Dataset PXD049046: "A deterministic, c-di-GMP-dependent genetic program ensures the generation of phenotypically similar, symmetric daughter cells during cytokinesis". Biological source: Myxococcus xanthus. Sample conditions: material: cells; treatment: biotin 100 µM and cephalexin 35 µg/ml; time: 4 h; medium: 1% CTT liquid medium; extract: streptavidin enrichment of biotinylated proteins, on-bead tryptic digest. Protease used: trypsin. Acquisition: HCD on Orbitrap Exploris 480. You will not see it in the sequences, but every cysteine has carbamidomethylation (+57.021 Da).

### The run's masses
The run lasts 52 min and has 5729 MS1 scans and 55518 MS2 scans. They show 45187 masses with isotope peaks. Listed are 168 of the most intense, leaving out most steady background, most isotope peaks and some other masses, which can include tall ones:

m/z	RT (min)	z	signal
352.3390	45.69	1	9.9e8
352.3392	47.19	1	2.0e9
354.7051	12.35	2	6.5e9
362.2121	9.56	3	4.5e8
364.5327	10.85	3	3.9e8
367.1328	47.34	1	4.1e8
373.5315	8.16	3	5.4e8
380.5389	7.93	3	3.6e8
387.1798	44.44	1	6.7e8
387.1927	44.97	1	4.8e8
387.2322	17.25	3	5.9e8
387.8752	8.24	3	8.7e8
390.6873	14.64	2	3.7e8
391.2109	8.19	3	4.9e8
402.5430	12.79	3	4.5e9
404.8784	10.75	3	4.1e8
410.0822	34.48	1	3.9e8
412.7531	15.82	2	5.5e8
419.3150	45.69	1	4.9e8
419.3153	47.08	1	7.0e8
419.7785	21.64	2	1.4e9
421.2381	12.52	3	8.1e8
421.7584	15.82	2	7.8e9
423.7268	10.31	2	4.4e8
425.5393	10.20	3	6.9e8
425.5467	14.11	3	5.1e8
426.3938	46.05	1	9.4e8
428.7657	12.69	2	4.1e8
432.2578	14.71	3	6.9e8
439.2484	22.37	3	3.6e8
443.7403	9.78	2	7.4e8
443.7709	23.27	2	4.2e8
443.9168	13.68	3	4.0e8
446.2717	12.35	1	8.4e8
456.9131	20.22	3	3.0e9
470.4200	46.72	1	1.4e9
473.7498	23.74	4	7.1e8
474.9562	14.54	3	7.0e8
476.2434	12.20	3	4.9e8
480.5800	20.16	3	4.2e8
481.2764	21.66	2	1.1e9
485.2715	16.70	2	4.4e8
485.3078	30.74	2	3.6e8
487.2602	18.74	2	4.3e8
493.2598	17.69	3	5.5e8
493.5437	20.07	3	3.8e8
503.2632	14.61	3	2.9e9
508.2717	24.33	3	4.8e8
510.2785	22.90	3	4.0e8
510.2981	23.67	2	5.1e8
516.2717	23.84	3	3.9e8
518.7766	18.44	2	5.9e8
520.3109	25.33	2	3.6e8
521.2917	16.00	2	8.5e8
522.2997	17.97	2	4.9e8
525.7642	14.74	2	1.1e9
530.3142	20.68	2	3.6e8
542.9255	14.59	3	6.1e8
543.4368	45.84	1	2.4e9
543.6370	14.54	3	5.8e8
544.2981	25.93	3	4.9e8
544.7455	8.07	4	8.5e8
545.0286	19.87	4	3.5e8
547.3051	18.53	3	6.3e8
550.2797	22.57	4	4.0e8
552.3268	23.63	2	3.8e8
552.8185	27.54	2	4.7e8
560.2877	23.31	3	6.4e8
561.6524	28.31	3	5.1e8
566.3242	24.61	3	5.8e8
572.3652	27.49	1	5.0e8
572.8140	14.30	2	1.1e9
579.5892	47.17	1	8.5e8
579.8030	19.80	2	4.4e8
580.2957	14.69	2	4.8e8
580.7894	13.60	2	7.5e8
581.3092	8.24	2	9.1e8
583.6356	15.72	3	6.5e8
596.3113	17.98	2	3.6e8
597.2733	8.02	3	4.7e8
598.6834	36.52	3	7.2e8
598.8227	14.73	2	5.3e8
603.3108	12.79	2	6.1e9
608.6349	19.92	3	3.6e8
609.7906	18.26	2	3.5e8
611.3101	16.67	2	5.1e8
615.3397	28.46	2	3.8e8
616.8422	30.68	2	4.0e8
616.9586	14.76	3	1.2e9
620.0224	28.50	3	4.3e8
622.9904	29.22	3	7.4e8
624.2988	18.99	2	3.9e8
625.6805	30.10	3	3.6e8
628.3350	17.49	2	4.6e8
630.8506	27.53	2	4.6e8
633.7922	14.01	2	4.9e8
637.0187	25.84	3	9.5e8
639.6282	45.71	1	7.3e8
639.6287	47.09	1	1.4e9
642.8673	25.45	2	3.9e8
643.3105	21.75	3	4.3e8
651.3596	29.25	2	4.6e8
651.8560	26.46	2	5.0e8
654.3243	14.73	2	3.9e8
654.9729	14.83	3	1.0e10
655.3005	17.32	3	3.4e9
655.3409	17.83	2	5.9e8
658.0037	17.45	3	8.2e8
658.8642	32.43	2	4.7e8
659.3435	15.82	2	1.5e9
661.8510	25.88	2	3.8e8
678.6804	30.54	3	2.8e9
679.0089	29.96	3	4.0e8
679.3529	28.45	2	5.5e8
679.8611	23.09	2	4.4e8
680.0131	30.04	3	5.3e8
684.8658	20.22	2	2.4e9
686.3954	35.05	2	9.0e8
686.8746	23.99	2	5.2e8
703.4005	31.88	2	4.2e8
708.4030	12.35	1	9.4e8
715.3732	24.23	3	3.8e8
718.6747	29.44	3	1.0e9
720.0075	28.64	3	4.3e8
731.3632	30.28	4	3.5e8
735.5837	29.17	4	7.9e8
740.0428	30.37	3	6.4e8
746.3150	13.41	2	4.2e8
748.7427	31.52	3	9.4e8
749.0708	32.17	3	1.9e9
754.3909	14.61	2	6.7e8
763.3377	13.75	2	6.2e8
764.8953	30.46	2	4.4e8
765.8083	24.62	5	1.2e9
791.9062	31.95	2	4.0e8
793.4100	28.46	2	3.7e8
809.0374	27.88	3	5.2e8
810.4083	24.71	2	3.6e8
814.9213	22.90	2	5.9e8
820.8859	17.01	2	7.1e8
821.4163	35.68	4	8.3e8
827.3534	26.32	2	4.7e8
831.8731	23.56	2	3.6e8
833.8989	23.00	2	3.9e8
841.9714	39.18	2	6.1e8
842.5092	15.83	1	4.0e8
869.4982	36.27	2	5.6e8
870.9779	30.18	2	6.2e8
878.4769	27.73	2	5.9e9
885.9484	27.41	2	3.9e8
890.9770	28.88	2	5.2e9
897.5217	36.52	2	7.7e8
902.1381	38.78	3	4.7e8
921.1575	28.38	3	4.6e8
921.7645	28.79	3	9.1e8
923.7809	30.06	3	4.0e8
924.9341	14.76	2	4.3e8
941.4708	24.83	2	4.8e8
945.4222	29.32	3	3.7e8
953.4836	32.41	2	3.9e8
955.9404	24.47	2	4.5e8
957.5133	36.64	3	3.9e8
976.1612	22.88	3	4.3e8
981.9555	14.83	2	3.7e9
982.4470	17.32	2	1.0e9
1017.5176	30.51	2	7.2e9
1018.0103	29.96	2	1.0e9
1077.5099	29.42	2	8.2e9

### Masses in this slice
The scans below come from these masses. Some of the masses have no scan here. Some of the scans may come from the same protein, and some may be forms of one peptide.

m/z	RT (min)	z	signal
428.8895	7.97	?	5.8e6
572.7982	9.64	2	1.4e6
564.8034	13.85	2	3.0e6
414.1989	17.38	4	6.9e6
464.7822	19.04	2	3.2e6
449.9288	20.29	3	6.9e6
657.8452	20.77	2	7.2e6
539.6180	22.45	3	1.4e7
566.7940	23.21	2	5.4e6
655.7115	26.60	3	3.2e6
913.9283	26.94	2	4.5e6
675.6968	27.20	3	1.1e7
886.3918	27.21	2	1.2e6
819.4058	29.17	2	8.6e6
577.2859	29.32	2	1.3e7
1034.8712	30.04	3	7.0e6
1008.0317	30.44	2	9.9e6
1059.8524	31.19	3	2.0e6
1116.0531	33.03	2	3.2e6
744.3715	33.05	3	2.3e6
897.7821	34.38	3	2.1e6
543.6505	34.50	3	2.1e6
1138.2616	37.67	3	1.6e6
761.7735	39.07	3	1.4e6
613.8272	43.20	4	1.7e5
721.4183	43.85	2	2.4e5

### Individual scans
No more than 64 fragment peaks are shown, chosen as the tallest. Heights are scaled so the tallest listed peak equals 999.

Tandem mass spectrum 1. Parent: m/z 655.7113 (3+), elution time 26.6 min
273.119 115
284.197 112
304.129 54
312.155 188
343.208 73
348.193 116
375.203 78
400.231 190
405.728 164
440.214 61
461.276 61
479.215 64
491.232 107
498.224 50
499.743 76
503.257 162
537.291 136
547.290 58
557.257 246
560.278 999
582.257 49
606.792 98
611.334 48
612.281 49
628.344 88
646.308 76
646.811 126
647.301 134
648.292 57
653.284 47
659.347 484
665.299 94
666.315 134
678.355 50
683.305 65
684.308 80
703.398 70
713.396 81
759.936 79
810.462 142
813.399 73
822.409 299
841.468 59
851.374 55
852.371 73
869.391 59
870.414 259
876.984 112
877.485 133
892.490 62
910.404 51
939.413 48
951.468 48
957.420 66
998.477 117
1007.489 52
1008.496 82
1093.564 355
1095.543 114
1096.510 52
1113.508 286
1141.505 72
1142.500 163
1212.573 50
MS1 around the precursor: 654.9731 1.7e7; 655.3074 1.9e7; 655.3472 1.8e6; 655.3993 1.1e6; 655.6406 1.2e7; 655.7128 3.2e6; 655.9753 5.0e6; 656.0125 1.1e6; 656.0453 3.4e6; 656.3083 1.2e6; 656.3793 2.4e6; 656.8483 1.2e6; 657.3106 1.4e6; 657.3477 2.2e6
Top hit: LVAYLIAKPGEPPAADALR
Estimated confidence: fairly confident, 90%
Could also be: n/a
Source protein: Non-ribosomal peptide synthetase (MXAN_2796, Q1D8L0)
Explained peaks: 284.197 [b3+] | 348.193 [y7-H2O++] | 405.728 [y8++] | 547.290 [y11++] | 611.334 [y12++] | 703.398 [y14++] | 713.396 [y7+] | 759.936 [y15++] | 841.468 [y16++] | 876.984 [y17++] | 877.485 [y17++ isotope] | 1093.564 [y11+]
Looks chimeric with: NAHSATTWSGQYVGGAEAR [z=3] - 503.257 [y5+] | 560.278 [y6+] | 659.347 [y7+] | 822.409 [y8+] | 869.391 [b8+] | 1007.489 [y10+] | 1141.505 [b11+]

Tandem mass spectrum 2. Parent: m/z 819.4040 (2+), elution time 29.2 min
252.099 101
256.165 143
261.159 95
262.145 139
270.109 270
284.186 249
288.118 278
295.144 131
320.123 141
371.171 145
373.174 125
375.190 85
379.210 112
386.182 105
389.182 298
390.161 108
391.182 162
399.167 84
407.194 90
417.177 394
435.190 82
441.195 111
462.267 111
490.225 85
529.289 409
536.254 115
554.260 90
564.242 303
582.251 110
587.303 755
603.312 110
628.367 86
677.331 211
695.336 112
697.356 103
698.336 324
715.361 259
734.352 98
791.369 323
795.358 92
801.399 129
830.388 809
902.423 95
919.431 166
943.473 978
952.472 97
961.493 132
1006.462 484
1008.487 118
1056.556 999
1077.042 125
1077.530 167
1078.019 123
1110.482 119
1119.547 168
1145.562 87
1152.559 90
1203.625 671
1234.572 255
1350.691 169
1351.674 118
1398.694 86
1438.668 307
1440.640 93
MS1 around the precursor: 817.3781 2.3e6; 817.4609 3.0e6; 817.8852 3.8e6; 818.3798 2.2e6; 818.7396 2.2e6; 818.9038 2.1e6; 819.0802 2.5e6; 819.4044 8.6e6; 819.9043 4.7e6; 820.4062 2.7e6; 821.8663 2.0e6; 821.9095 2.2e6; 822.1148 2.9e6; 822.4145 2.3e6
Top hit: EGTFFLIDQPVEDK
Estimated confidence: confident, 99%
Could also be: n/a
Source protein: DUF4388 domain-containing protein (HNV28_31750, A0A7Y4MUN7)
Explained peaks: 261.159 [internal-FL] | 270.109 [b3-H2O+] | 288.118 [b3+] | 295.144 [internal-FF] | 373.174 [y3-H2O+] | 391.182 [y3+] | 407.194 [a4+] | 417.177 [b4-H2O+] | 435.190 [b4+] | 441.195 [internal-PVED] | 554.260 [a5+] | 564.242 [b5-H2O+] | 582.251 [b5+] | 587.303 [y5+] | 677.331 [b6-H2O+] | 695.336 [b6+] | 697.356 [y6-H2O+] | 698.336 [y6-NH3+] | 715.361 [y6+] | 830.388 [y7+] | 943.473 [y8+] | 1056.556 [y9+] | 1203.625 [y10+] | 1350.691 [y11+]

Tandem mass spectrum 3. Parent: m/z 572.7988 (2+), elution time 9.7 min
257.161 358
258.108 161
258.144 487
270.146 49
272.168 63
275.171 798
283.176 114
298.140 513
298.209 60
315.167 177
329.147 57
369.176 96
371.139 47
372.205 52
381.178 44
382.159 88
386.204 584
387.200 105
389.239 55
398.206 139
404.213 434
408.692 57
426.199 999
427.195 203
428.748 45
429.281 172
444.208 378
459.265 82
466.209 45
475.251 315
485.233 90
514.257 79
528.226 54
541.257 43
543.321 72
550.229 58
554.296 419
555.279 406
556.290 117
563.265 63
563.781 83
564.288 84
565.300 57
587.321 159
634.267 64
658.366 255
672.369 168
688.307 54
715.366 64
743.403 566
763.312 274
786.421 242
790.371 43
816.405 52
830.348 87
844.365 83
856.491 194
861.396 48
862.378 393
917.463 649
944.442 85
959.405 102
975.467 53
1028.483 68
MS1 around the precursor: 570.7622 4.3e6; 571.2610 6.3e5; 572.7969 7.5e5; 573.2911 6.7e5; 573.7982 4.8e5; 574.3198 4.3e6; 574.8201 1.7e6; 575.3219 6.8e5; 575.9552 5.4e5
Top hit: VQMQAQGQVR
Estimated confidence: confident, 99%
Could also be: n/a
Source protein: TolC family protein (HNV28_30000, A0A7Y4ING5)
Explained peaks: 257.161 [y2-NH3+] | 459.265 [y4+] | 564.288 [precursor-NH3++] | 587.321 [y5+] | 658.366 [y6+] | 786.421 [y7+] | 917.463 [y8+] | 1028.483 [y9-NH3+]
Looks chimeric with: SSDKTDEVIAENPGKK [z=3] - 429.281 [y4+] | 543.321 [y5+] | 634.267 [b6+] | 672.369 [y6+] | 743.403 [y7+] | 763.312 [b7+] | 856.491 [y8+] | 862.378 [b8+] | 975.467 [b9+]

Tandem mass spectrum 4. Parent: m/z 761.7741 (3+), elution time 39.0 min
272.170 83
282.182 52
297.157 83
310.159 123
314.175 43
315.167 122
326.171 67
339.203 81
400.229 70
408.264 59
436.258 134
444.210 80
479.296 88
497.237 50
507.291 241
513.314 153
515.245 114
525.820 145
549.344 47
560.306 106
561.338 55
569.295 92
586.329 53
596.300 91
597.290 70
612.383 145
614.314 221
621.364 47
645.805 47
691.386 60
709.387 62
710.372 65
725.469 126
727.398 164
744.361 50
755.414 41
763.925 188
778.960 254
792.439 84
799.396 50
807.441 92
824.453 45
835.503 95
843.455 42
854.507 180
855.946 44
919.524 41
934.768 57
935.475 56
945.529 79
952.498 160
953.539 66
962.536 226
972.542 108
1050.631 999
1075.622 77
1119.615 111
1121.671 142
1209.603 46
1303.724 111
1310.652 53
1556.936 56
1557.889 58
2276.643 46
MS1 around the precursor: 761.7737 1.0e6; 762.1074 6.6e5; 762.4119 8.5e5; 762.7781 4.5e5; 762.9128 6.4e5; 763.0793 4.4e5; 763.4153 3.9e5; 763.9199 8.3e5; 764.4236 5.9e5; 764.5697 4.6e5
Top hit: NSIEAVIPAGPLAPVEIVIQPR
Estimated confidence: confident, 99%
Could also be: n/a
Source protein: TolC family protein (HNV28_30000, A0A7Y4ING5)
Explained peaks: 272.170 [y2+] | 282.182 [internal-IPA] | 297.157 [b3-H2O+] | 315.167 [b3+] | 326.171 [internal-PVE] | 339.203 [internal-IQP] | 400.229 [y3+] | 436.258 [internal-PAGPL] | 444.210 [b4+] | 497.237 [b5-H2O+] | 507.291 [internal-PAGPLA] | 513.314 [y4+] | 515.245 [b5+] | 525.820 [y9++] | 561.338 [y10++] | 596.300 [b6-H2O+] | 597.290 [b6-NH3+] | 612.383 [y5+] | 614.314 [b6+] | 709.387 [b7-H2O+] | 710.372 [b7-NH3+] | 725.469 [y6+] | 727.398 [b7+] | 778.960 [y15++] | 824.453 [b8+] | 835.503 [y16++] | 854.507 [y7+] | 935.475 [b10-NH3+] | 1050.631 [y9+] | 1121.671 [y10+]

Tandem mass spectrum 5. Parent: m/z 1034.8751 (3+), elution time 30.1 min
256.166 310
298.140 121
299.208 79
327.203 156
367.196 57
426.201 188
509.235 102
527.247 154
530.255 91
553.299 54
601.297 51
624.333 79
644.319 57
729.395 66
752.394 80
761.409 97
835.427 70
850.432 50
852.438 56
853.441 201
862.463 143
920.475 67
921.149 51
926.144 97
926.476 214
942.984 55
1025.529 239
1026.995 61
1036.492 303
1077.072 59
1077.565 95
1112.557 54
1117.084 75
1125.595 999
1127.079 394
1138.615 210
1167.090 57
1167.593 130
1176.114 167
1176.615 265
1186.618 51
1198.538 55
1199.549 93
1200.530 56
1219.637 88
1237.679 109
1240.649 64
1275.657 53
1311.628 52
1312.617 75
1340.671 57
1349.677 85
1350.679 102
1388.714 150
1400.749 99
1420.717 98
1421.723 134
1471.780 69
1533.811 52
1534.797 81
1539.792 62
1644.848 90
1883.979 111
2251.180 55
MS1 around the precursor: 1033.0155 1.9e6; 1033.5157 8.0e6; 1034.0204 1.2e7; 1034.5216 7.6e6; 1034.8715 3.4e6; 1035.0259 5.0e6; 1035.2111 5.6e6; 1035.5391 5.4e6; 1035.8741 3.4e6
Top hit: IAAAPEAQTPPATPDSLAYVIYTSGSTGKPK
Estimated confidence: confident, 99%
Could also be: n/a
Source protein: Non-ribosomal peptide synthetase (MXAN_2796, Q1D8L0)
Explained peaks: 256.166 [b3+] | 298.140 [internal-APE] | 299.208 [a4+] | 327.203 [b4+] | 367.196 [internal-TPPA] | 426.201 [internal-PEAQ] | 527.247 [internal-PEAQT] | 553.299 [b6+] | 624.333 [b7+] | 752.394 [b8+] | 761.409 [y8+] | 835.427 [b9-H2O+] | 853.441 [b9+] | 862.463 [y9+] | 1025.529 [y10+] | 1077.072 [y21++] | 1077.565 [y21++ isotope] | 1117.084 [y22-NH3++] | 1125.595 [y22++] | 1138.615 [y11+] | 1167.593 [y23-NH3++] | 1176.114 [y23++] | 1176.615 [y23++ isotope] | 1219.637 [b13+] | 1237.679 [y12+] | 1275.657 [y25++] | 1388.714 [y27++] | 1400.749 [y13+] | 1421.723 [b29-NH3++] | 1471.780 [y14+] | 1883.979 [y18+]

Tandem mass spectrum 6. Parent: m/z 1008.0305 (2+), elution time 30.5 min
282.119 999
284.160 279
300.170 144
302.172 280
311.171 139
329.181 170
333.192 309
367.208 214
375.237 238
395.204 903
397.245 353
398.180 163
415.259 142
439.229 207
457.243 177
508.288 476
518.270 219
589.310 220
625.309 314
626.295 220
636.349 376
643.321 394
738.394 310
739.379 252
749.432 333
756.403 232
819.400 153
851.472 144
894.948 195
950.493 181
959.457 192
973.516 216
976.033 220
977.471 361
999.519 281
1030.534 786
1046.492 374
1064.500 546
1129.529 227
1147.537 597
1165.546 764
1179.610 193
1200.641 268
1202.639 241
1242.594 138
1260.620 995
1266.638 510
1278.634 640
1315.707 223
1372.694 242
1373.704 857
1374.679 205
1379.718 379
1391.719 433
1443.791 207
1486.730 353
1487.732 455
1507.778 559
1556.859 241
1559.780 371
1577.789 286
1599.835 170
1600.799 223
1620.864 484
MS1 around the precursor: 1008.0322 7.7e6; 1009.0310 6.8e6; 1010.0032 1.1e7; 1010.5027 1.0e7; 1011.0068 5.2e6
Top hit: SGHIIQLSTQSLLM[Oxidation]DSIR
Estimated confidence: fairly confident, 90%
Could also be: n/a
Source protein: DUF4388 domain-containing protein (HNV28_31750, A0A7Y4MUN7)
Explained peaks: 282.119 [b3+] | 311.171 [internal-QLS-H2O] | 329.181 [internal-QLS] | 367.208 [a4+] | 375.237 [y3+] | 395.204 [b4+] | 508.288 [b5+] | 625.309 [y11-NH3++] | 636.349 [b6+] | 749.432 [b7+] | 950.493 [y8+] | 976.033 [precursor-CH4SO++] | 999.519 [precursor-NH3++] | 1179.610 [y10+] | 1202.639 [y11-CH4SO+] | 1266.638 [y11+] | 1379.718 [y12+] | 1507.778 [y13+] | 1556.859 [y14-CH4SO+] | 1620.864 [y14+]
Looks chimeric with: TVTIINGDGIGPEVMAATVR [z=2] - 302.172 [b3+] | 973.516 [y9+] | 1030.534 [y10+] | 1200.641 [y12+] | 1372.694 [y14+] | 1486.730 [y15+]

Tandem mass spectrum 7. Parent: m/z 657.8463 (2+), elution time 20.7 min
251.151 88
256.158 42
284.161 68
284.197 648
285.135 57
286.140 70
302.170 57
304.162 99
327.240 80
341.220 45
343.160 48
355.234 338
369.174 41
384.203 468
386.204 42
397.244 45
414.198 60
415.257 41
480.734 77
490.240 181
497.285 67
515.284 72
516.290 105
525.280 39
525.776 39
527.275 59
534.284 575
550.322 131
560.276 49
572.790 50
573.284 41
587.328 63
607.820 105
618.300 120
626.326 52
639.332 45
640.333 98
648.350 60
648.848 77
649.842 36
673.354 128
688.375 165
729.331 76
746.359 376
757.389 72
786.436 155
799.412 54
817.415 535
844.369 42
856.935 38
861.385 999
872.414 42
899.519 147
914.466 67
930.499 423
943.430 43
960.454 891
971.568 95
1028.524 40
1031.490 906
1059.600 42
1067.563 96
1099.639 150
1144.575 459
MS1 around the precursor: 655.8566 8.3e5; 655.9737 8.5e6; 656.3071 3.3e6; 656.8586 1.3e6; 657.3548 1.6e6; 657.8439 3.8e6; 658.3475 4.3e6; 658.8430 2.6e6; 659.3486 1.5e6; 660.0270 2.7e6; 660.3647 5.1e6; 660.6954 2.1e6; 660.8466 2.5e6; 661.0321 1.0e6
Top hit: AVLAVDQQWER
Estimated confidence: confident, 99%
Could also be: n/a
Source protein: Non-ribosomal peptide synthetase (MXAN_2796, Q1D8L0)
Explained peaks: 284.197 [b3+] | 286.140 [internal-AVD] | 304.162 [y2+] | 327.240 [a4+] | 343.160 [internal-VDQ] | 355.234 [b4+] | 414.198 [internal-AVDQ] | 480.734 [y7++] | 490.240 [y3+] | 572.790 [y9++] | 618.300 [y4+] | 729.331 [y5-NH3+] | 746.359 [y5+] | 861.385 [y6+] | 943.430 [y7-NH3+] | 960.454 [y7+] | 1031.490 [y8+] | 1144.575 [y9+]
Looks chimeric with: VFHIETALNNR [z=2] - 384.203 [b3+] | 497.285 [b4+] | 516.290 [y4+] | 587.328 [y5+] | 626.326 [b5+] | 688.375 [y6+] | 817.415 [y7+] | 930.499 [y8+] | 1067.563 [y9+]

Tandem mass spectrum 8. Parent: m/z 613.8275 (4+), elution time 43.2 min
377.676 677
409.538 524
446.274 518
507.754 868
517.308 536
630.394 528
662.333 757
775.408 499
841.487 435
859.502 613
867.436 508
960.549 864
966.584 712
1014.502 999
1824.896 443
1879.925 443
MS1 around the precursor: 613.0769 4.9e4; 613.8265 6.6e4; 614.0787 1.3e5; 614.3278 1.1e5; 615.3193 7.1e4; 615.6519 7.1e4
Top hit: HFHAFGGLFPNPAVTSAALAAVTR
Estimated confidence: fairly confident, 90%
Could also be: n/a
Source protein: Non-ribosomal peptide synthetase (MXAN_2796, Q1D8L0)
Explained peaks: 377.676 [b7++] | 446.274 [y4+] | 507.754 [b9++] | 517.308 [y5+] | 630.394 [y6+] | 841.487 [y9-H2O+] | 859.502 [y9+] | 867.436 [b8+] | 960.549 [y10+] | 1014.502 [b9+]

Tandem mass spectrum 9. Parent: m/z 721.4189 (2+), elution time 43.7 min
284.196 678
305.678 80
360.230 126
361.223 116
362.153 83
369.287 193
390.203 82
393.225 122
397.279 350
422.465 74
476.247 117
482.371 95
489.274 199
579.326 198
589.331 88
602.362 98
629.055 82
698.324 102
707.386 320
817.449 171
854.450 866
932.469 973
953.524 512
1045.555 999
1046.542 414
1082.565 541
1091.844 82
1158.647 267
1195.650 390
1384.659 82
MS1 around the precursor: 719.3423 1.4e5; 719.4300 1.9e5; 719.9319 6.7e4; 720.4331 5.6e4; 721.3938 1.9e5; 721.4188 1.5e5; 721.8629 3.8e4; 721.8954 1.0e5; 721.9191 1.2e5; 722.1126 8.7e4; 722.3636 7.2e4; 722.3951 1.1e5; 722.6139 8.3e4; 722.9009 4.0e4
Top hit: LGLLIDDLLDVSR
Estimated confidence: confident, 99%
Could also be: n/a
Source protein: histidine kinase (BHS09_37055, A0AAE6G725)
Explained peaks: 284.196 [b3+] | 361.223 [y3+] | 369.287 [a4+] | 397.279 [b4+] | 476.247 [y4+] | 589.331 [y5+] | 817.449 [y7+] | 932.469 [y8+] | 1045.555 [y9+] | 1158.647 [y10+]
Looks chimeric with: VFLEVFQSVFAR [z=2] - 360.230 [b3+] | 393.225 [y3+] | 489.274 [b4+] | 579.326 [y5+] | 707.386 [y6+] | 854.450 [y7+] | 953.524 [y8+] | 1082.565 [y9+] | 1195.650 [y10+]

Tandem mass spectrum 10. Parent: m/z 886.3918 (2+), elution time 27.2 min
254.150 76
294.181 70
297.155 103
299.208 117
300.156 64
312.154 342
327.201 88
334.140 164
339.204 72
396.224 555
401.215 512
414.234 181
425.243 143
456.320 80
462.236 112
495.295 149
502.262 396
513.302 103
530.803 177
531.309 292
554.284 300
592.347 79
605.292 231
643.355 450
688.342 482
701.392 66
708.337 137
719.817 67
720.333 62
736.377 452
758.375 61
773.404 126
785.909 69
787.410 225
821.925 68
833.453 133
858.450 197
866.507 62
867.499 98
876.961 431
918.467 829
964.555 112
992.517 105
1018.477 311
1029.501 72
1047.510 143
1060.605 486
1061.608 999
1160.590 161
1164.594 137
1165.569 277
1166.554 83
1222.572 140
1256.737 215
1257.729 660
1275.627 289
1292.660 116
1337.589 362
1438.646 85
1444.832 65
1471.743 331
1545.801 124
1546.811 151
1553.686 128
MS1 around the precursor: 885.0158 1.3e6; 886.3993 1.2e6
Top hit: FADTN[Deamidated]GFCAVWTPER
Estimated confidence: confident, 99%
Could also be: n/a
Source protein: Non-ribosomal peptide synthetase (MXAN_2796, Q1D8L0)
Explained peaks: 334.140 [b3+] | 401.215 [y3+] | 502.262 [y4+] | 688.342 [y5+] | 787.410 [y6+] | 858.450 [y7+] | 1018.477 [y8+] | 1222.572 [y10+] | 1337.589 [y11+] | 1438.646 [y12+]

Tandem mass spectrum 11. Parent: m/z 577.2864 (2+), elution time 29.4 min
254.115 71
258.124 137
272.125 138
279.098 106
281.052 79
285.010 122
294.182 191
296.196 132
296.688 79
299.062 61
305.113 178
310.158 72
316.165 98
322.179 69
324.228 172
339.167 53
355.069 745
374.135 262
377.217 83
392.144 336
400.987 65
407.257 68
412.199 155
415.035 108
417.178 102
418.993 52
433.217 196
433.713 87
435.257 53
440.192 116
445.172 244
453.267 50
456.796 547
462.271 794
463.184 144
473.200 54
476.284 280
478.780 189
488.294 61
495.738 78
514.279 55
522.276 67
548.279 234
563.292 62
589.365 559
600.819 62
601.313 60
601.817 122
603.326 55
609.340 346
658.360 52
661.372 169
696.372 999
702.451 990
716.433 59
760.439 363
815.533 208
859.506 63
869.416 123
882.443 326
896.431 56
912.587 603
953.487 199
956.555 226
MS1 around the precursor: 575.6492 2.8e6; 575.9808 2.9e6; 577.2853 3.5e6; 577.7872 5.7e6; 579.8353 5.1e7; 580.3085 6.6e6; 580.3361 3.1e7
Top hit: EAAWSFPAFK
Estimated confidence: confident, 99%
Could also be: n/a
Source protein: Non-ribosomal peptide synthetase (MXAN_2796, Q1D8L0)
Explained peaks: 254.115 [b3-H2O+] | 272.125 [b3+] | 294.182 [y2+] | 316.165 [internal-FPA] | 433.217 [y7-NH3++] | 440.192 [b4-H2O+] | 462.271 [y4+] | 609.340 [y5+] | 696.372 [y6+] | 882.443 [y7+] | 953.487 [y8+]

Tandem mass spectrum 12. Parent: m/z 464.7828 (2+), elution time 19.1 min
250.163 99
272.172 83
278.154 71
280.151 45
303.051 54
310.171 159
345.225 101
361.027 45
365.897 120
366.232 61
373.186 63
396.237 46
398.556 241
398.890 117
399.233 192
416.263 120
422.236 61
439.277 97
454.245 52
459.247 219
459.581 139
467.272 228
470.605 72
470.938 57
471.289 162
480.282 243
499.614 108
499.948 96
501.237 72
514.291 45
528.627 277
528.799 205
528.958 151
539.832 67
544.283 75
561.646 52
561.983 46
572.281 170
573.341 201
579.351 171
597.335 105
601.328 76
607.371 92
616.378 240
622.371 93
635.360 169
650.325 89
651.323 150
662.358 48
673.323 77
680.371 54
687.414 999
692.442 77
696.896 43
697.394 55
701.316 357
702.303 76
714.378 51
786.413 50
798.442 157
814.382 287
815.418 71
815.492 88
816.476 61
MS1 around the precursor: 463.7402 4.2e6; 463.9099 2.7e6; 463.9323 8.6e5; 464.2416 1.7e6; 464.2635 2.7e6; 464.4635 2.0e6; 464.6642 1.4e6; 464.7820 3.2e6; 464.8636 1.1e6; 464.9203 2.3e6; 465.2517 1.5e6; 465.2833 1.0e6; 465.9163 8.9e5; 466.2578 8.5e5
Top hit: LQASLAGLR
Estimated confidence: confident, 98%
Could also be: n/a
Source protein: TolC family protein (HNV28_30000, A0A7Y4ING5)
Explained peaks: 345.225 [y3+] | 399.233 [y4-NH3+] | 416.263 [y4+] | 616.378 [y6+] | 687.414 [y7+] | 798.442 [y8-NH3+]

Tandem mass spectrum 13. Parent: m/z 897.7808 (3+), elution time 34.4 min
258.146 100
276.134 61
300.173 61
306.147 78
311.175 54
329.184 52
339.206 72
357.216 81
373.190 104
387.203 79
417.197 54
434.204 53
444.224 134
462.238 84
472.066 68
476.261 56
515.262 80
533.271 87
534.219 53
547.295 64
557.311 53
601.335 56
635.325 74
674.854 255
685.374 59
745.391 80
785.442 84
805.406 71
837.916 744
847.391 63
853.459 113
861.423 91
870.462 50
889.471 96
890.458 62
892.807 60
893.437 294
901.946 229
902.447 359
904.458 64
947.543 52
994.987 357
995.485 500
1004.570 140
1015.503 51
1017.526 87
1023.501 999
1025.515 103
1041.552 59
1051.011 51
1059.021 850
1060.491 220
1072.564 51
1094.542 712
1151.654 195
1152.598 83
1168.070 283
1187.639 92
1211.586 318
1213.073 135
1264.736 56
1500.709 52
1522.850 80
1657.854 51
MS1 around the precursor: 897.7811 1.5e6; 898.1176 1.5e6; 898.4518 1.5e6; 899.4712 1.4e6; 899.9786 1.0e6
Top hit: VGISFAAGWQPNDFALRPETFPDR
Estimated confidence: confident, 99%
Could also be: n/a
Source protein: Non-ribosomal peptide synthetase (MXAN_2796, Q1D8L0)
Explained peaks: 258.146 [internal-GIS] | 306.147 [internal-SFA] | 339.206 [b4-H2O+] | 357.216 [b4+] | 387.203 [y3+] | 557.311 [b6-H2O+] | 601.335 [y10++] | 635.325 [y5+] | 674.854 [y11++] | 685.374 [b8-H2O+] | 837.916 [y14++] | 861.423 [y7+] | 889.471 [b9+] | 893.437 [y15-NH3++] | 901.946 [y15++] | 902.447 [y15++ isotope] | 994.987 [y16++] | 995.485 [y16++ isotope] | 1017.526 [b10+] | 1023.501 [y17++] | 1059.021 [y18++] | 1094.542 [y19++] | 1168.070 [y20++] | 1211.586 [y21++]

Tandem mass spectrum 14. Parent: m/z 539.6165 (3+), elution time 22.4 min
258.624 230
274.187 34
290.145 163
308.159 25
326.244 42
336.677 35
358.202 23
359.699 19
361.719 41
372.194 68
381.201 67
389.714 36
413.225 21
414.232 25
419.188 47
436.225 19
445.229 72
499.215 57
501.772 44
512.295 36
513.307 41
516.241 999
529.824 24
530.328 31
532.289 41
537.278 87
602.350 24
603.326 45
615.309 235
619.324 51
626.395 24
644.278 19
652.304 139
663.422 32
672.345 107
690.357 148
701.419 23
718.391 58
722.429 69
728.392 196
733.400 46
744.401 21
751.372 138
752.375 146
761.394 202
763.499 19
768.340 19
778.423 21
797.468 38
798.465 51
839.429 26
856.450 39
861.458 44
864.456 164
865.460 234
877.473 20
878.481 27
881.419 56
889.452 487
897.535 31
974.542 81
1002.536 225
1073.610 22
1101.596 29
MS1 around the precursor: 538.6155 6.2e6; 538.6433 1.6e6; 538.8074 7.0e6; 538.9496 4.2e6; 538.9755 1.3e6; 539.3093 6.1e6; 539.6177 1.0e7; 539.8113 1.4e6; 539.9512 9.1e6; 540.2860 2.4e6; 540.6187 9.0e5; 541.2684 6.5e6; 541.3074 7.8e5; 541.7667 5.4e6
Top hit: FRIDASAQLVPEDR
Estimated confidence: confident, 99%
Could also be: n/a
Source protein: DUF4388 domain-containing protein (HNV28_31750, A0A7Y4MUN7)
Explained peaks: 258.624 [y4++] | 290.145 [y2+] | 308.159 [y5++] | 336.677 [b6-H2O++] | 372.194 [b7-H2O++] | 381.201 [b7++] | 419.188 [y3+] | 436.225 [b8-H2O++] | 445.229 [b8++] | 499.215 [y4-NH3+] | 501.772 [b9++] | 516.241 [y4+] | 532.289 [b4+] | 603.326 [b5+] | 615.309 [y5+] | 672.345 [b6-H2O+] | 690.357 [b6+] | 728.392 [y6+] | 733.400 [a7+] | 761.394 [b7+] | 839.429 [y7-NH3+] | 856.450 [y7+] | 861.458 [a8+] | 889.452 [b8+] | 974.542 [a9+] | 1002.536 [b9+] | 1073.610 [a10+] | 1101.596 [b10+]
Looks chimeric with: VIIVDGASFR [z=2] - 326.244 [b3+] | 537.278 [y5+] | 652.304 [y6+] | 751.372 [y7+] | 864.456 [y8+]

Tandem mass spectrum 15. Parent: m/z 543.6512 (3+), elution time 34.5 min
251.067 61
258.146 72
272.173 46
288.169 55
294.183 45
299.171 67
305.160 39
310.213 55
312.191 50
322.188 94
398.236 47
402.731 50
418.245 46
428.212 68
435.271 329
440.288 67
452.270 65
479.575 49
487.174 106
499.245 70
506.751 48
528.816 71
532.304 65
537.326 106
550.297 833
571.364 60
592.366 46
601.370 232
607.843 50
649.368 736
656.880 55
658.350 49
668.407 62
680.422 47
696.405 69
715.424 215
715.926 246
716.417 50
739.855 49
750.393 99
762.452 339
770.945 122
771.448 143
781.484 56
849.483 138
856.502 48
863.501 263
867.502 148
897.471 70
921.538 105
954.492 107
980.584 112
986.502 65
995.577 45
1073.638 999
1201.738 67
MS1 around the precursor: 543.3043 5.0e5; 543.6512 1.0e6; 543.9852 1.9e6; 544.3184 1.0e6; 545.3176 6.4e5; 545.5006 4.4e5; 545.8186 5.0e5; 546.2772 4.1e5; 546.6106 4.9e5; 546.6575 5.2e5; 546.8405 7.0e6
Top hit: AQVEKPLTLVDLFR
Estimated confidence: confident, 99%
Could also be: n/a
Source protein: Non-ribosomal peptide synthetase (MXAN_2796, Q1D8L0)
Explained peaks: 258.146 [internal-EK] | 294.183 [internal-PLT-H2O] | 299.171 [b3+] | 305.160 [y2-NH3+] | 312.191 [internal-PLT] | 322.188 [y2+] | 418.245 [y3-NH3+] | 428.212 [b4+] | 435.271 [y3+] | 440.288 [internal-KPLT] | 528.816 [y9-NH3++] | 537.326 [y9++] | 550.297 [y4+] | 592.366 [y10-H2O++] | 601.370 [y10++] | 649.368 [y5+] | 656.880 [y11-H2O++] | 715.424 [y12++] | 715.926 [y12++ isotope] | 762.452 [y6+] | 770.945 [y13-NH3++] | 771.448 [y13-NH3++ isotope] | 849.483 [b8-H2O+] | 863.501 [y7+] | 867.502 [b8+] | 980.584 [b9+] | 1073.638 [y9+] | 1201.738 [y10+]

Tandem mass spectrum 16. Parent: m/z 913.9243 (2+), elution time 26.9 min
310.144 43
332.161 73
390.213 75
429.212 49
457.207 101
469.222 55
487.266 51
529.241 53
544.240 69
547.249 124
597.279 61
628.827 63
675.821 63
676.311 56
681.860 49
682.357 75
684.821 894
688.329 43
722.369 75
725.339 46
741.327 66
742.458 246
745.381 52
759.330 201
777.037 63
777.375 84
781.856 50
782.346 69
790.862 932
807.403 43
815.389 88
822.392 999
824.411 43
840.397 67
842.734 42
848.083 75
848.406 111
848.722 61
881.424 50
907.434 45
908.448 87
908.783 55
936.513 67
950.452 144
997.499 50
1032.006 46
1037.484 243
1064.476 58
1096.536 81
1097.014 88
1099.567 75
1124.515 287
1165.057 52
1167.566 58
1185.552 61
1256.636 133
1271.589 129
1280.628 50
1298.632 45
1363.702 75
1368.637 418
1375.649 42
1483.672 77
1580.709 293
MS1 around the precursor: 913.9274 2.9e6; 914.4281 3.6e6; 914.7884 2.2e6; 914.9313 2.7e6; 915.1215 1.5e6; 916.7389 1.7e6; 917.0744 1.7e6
Top hit: FVPDPFSSQPGAQMYR
Estimated confidence: fairly confident, 90%
Could also be: n/a
Source protein: Non-ribosomal peptide synthetase (MXAN_2796, Q1D8L0)
Explained peaks: 332.161 [internal-PFS] | 457.207 [internal-PDPF] | 469.222 [y3+] | 544.240 [internal-PDPFS] | 547.249 [internal-PFSSQ] | 597.279 [y4+] | 675.821 [y12-H2O++] | 676.311 [y12-NH3++] | 684.821 [y12++] | 725.339 [y6+] | 781.856 [y14-H2O++] | 782.346 [y14-NH3++] | 790.862 [y14++] | 822.392 [y7+] | 840.397 [y15++] | 950.452 [y8+] | 1037.484 [y9+] | 1124.515 [y10+] | 1271.589 [y11+] | 1368.637 [y12+] | 1483.672 [y13+] | 1580.709 [y14+]
Looks chimeric with: VVVNHEEQYSIWPADRENALGWK [z=3] - 390.213 [y3+] | 807.403 [b7+] | 1185.552 [b10+] | 1256.636 [y11+] | 1298.632 [b11+]

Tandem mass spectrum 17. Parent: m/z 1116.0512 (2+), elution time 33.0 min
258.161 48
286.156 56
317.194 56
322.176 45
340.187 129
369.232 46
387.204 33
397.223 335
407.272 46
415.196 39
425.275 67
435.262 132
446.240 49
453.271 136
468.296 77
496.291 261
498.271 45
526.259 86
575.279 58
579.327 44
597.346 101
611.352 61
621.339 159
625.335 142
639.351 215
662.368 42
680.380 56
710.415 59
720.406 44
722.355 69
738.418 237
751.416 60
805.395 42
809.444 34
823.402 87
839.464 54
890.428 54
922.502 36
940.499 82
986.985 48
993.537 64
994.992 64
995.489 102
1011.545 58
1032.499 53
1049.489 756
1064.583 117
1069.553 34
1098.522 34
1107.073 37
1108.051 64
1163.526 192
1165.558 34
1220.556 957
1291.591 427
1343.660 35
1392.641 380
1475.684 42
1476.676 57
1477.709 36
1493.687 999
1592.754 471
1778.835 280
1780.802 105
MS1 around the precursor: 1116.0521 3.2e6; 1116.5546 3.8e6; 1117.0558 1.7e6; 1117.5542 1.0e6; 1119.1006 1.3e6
Top hit: ELPIWVTTAGNPETFEEAAR
Estimated confidence: confident, 99%
Could also be: n/a
Source protein: Non-ribosomal peptide synthetase (MXAN_2796, Q1D8L0)
Explained peaks: 258.161 [internal-WV-CO] | 286.156 [internal-WV] | 317.194 [y3+] | 322.176 [b3-H2O+] | 340.187 [b3+] | 387.204 [internal-WVT] | 397.223 [internal-PIW] | 425.275 [a4+] | 435.262 [b4-H2O+] | 446.240 [y4+] | 453.271 [b4+] | 496.291 [internal-PIWV] | 575.279 [y5+] | 611.352 [a5+] | 621.339 [b5-H2O+] | 639.351 [b5+] | 720.406 [b6-H2O+] | 738.418 [b6+] | 823.402 [y7+] | 839.464 [b7+] | 922.502 [b8-H2O+] | 993.537 [b9-H2O+] | 994.992 [y18++] | 995.489 [y18++ isotope] | 1011.545 [b9+] | 1049.489 [y9+] | 1163.526 [y10+] | 1220.556 [y11+] | 1291.591 [y12+] | 1392.641 [y13+] | 1475.684 [y14-H2O+] | 1476.676 [y14-H2O+ isotope] | 1493.687 [y14+] | 1592.754 [y15+] | 1778.835 [y16+]

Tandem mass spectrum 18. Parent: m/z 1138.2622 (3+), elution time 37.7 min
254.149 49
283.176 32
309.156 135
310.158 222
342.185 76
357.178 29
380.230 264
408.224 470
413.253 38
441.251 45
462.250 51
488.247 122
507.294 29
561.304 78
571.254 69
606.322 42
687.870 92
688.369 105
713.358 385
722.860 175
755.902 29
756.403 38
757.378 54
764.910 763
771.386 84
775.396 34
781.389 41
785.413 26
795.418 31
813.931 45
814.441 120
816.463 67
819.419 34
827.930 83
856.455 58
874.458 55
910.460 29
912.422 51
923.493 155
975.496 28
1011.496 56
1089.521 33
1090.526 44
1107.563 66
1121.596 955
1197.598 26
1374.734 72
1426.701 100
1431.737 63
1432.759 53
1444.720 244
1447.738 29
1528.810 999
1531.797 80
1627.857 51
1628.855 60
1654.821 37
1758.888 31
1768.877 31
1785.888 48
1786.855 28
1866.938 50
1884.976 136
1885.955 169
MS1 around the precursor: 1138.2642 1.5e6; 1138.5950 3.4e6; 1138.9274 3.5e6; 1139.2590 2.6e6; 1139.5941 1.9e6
Top hit: LLEGGFASVTDK[Biotin]PLMVPGPGVPTPIPQPSER
Estimated confidence: fairly confident, 90%
Could also be: n/a
Source protein: DUF4388 domain-containing protein (HNV28_31750, A0A7Y4MUN7)
Explained peaks: 254.149 [internal-VPG] | 309.156 [internal-PGPG] | 342.185 [internal-PLM] | 357.178 [y6++] | 408.224 [internal-PGPGV] | 441.251 [internal-PLMV] | 462.250 [y8++] | 488.247 [y4+] | 561.304 [y10++] | 571.254 [internal-TDK[Biotin]] | 687.870 [y13++] | 688.369 [b7+] | 713.358 [y6+] | 722.860 [b12++] | 755.902 [y15-H2O++] | 756.403 [y15-NH3++] | 757.378 [b8-H2O+] | 764.910 [y15++] | 771.386 [b13++] | 775.396 [b8+] | 814.441 [y16++] | 819.419 [b14-NH3++] | 827.930 [b14++] | 856.455 [b9-H2O+] | 874.458 [b9+] | 923.493 [y8+] | 975.496 [b10+] | 1011.496 [b18-NH3++] | 1090.526 [b11+] | 1121.596 [y10+] | 1374.734 [y13+] | 1426.701 [b12-H2O+] | 1431.737 [y14+] | 1444.720 [b12+] | 1528.810 [y15+] | 1627.857 [y16+] | 1628.855 [y16+ isotope] | 1654.821 [b14+] | 1758.888 [y17+] | 1768.877 [b15-NH3+] | 1785.888 [b15+] | 1866.938 [b16-H2O+] | 1884.976 [b16+]

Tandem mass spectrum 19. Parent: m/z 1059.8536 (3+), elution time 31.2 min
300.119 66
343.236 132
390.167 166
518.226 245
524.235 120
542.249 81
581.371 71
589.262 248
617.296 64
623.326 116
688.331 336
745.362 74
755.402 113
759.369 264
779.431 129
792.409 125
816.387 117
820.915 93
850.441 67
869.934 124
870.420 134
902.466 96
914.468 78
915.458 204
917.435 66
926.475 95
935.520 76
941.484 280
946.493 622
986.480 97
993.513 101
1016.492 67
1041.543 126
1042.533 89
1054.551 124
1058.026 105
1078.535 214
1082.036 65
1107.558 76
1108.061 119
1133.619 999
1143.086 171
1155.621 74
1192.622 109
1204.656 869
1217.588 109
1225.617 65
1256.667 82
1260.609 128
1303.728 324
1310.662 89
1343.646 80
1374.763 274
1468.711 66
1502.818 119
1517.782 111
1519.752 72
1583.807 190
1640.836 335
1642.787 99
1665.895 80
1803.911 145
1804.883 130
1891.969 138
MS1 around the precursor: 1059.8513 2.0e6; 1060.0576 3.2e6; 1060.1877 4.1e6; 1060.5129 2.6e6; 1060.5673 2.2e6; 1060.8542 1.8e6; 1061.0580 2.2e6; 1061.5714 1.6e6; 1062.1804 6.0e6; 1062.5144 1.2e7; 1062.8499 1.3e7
Top hit: QLSETVSGDVINMYGPTETTIWSSTHPVK
Estimated confidence: confident, 98%
Could also be: n/a
Source protein: Non-ribosomal peptide synthetase (MXAN_2796, Q1D8L0)
Explained peaks: 343.236 [y3+] | 542.249 [b5-NH3+] | 745.362 [b7+] | 755.402 [y7+] | 792.409 [y14++] | 820.915 [y15++] | 902.466 [y16++] | 917.435 [b9+] | 941.484 [y8+] | 1016.492 [b10+] | 1155.621 [y10+] | 1225.617 [b12-H2O+] | 1256.667 [y11+] | 1260.609 [y23++] | 1468.711 [y27++] | 1583.807 [y14+] | 1640.836 [y15+] | 1803.911 [y16+]
Looks chimeric with: NIPEYQAVAPTGVGVFDTLK [z=2] - 617.296 [b5+] | 779.431 [y7+] | 816.387 [b7+] | 915.458 [b8+] | 935.520 [y9+] | 1133.619 [y11+] | 1204.656 [y12+] | 1303.728 [y13+] | 1374.763 [y14+] | 1502.818 [y15+] | 1665.895 [y16+]

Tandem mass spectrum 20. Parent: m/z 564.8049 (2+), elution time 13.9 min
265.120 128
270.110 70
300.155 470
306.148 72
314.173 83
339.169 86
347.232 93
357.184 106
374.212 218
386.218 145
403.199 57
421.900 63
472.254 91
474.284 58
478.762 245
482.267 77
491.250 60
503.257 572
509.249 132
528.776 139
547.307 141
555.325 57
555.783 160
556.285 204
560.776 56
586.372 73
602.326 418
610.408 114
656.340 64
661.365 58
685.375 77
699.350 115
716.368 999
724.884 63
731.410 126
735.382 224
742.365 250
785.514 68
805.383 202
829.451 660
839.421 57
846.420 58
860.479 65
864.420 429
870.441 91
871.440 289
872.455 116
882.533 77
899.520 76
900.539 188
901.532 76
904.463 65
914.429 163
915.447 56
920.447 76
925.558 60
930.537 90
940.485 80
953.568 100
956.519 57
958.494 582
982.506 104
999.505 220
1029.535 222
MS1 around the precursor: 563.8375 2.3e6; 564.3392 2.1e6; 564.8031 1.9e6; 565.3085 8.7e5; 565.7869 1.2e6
Top hit: VAELNVEQAR
Estimated confidence: confident, 99%
Could also be: n/a
Source protein: TolC family protein (HNV28_30000, A0A7Y4ING5)
Explained peaks: 300.155 [b3+] | 314.173 [internal-AEL] | 357.184 [y3-NH3+] | 374.212 [y3+] | 503.257 [y4+] | 556.285 [precursor-NH3++] | 602.326 [y5+] | 716.368 [y6+] | 829.451 [y7+] | 940.485 [y8-H2O+] | 958.494 [y8+] | 1029.535 [y9+]

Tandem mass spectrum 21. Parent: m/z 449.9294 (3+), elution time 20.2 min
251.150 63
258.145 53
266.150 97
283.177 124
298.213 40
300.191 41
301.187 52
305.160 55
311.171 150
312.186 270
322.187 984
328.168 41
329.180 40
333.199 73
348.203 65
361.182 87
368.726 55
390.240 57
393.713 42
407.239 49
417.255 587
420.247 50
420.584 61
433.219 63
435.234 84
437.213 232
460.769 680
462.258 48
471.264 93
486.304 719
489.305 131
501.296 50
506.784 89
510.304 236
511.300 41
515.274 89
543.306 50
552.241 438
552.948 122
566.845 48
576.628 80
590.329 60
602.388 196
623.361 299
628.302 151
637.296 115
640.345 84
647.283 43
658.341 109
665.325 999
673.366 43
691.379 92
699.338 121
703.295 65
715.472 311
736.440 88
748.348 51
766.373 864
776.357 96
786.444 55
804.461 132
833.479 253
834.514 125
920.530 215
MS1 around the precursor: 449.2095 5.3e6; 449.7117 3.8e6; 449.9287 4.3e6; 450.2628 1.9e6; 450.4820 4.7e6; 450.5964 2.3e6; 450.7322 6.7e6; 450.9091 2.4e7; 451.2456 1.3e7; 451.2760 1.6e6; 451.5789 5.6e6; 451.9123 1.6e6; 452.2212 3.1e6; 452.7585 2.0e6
Top hit: AGSLVSPLHPTLR
Estimated confidence: confident, 99%
Could also be: n/a
Source protein: Non-ribosomal peptide synthetase (MXAN_2796, Q1D8L0)
Explained peaks: 258.145 [internal-GSL] | 300.191 [internal-SLV] | 301.187 [a4+] | 311.171 [b4-H2O+] | 312.186 [y5++] | 329.180 [b4+] | 348.203 [internal-PLH] | 368.726 [y6++] | 417.255 [y7++] | 435.234 [internal-SPLH] | 460.769 [y8++] | 471.264 [b10-H2O++] | 486.304 [y4+] | 501.296 [y9-H2O++] | 510.304 [y9++] | 566.845 [y10++] | 623.361 [y5+] | 736.440 [y6+] | 920.530 [y8+]

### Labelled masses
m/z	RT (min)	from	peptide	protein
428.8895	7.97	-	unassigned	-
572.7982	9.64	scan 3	VQMQAQGQVR	TolC family protein (A0A7Y4ING5)
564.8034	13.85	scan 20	VAELNVEQAR	TolC family protein (A0A7Y4ING5)
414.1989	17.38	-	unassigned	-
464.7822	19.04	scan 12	LQASLAGLR	TolC family protein (A0A7Y4ING5)
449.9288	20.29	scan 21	AGSLVSPLHPTLR	Non-ribosomal peptide synthetase (Q1D8L0)
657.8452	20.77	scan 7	AVLAVDQQWER	Non-ribosomal peptide synthetase (Q1D8L0)
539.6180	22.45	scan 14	FRIDASAQLVPEDR	DUF4388 domain-containing protein (A0A7Y4MUN7)
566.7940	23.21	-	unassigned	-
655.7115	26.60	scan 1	LVAYLIAKPGEPPAADALR	Non-ribosomal peptide synthetase (Q1D8L0)
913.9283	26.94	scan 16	FVPDPFSSQPGAQMYR	Non-ribosomal peptide synthetase (Q1D8L0)
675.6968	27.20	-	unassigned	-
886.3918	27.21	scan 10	FADTN[Deamidated]GFCAVWTPER	Non-ribosomal peptide synthetase (Q1D8L0)
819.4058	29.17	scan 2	EGTFFLIDQPVEDK	DUF4388 domain-containing protein (A0A7Y4MUN7)
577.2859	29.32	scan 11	EAAWSFPAFK	Non-ribosomal peptide synthetase (Q1D8L0)
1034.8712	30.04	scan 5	IAAAPEAQTPPATPDSLAYVIYTSGSTGKPK	Non-ribosomal peptide synthetase (Q1D8L0)
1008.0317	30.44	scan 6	SGHIIQLSTQSLLM[Oxidation]DSIR	DUF4388 domain-containing protein (A0A7Y4MUN7)
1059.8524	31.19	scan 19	QLSETVSGDVINMYGPTETTIWSSTHPVK	Non-ribosomal peptide synthetase (Q1D8L0)
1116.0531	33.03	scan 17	ELPIWVTTAGNPETFEEAAR	Non-ribosomal peptide synthetase (Q1D8L0)
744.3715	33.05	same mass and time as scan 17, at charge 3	ELPIWVTTAGNPETFEEAAR	Non-ribosomal peptide synthetase (Q1D8L0)
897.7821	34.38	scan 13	VGISFAAGWQPNDFALRPETFPDR	Non-ribosomal peptide synthetase (Q1D8L0)
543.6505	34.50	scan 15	AQVEKPLTLVDLFR	Non-ribosomal peptide synthetase (Q1D8L0)
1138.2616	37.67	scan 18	LLEGGFASVTDK[Biotin]PLMVPGPGVPTPIPQPSER	DUF4388 domain-containing protein (A0A7Y4MUN7)
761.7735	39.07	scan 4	NSIEAVIPAGPLAPVEIVIQPR	TolC family protein (A0A7Y4ING5)
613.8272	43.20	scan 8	HFHAFGGLFPNPAVTSAALAAVTR	Non-ribosomal peptide synthetase (Q1D8L0)
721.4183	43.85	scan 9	LGLLIDDLLDVSR	histidine kinase (A0AAE6G725)

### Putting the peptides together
- Scans 1, 5, 7, 8, 10, 11, 13, 15, 16, 17, 19 and 21: 12 peptides of Non-ribosomal peptide synthetase (MXAN_2796, Q1D8L0). These scans cover residues 686-727, 827-865, 871-883, 899-922, 964-983, 1058-1067, 1222-1250, 1307-1322, 1384-1402 and 1498-1511 of its 1555 residues.
- Scans 2, 6, 14 and 18: 4 peptides of DUF4388 domain-containing protein (HNV28_31750, A0A7Y4MUN7). These scans cover residues 41-54, 213-244 and 311-341 of its 481 residues.
- Scans 3, 4, 12 and 20: 4 peptides of TolC family protein (HNV28_30000, A0A7Y4ING5). These scans cover residues 71-102, 123-132 and 408-416 of its 467 residues.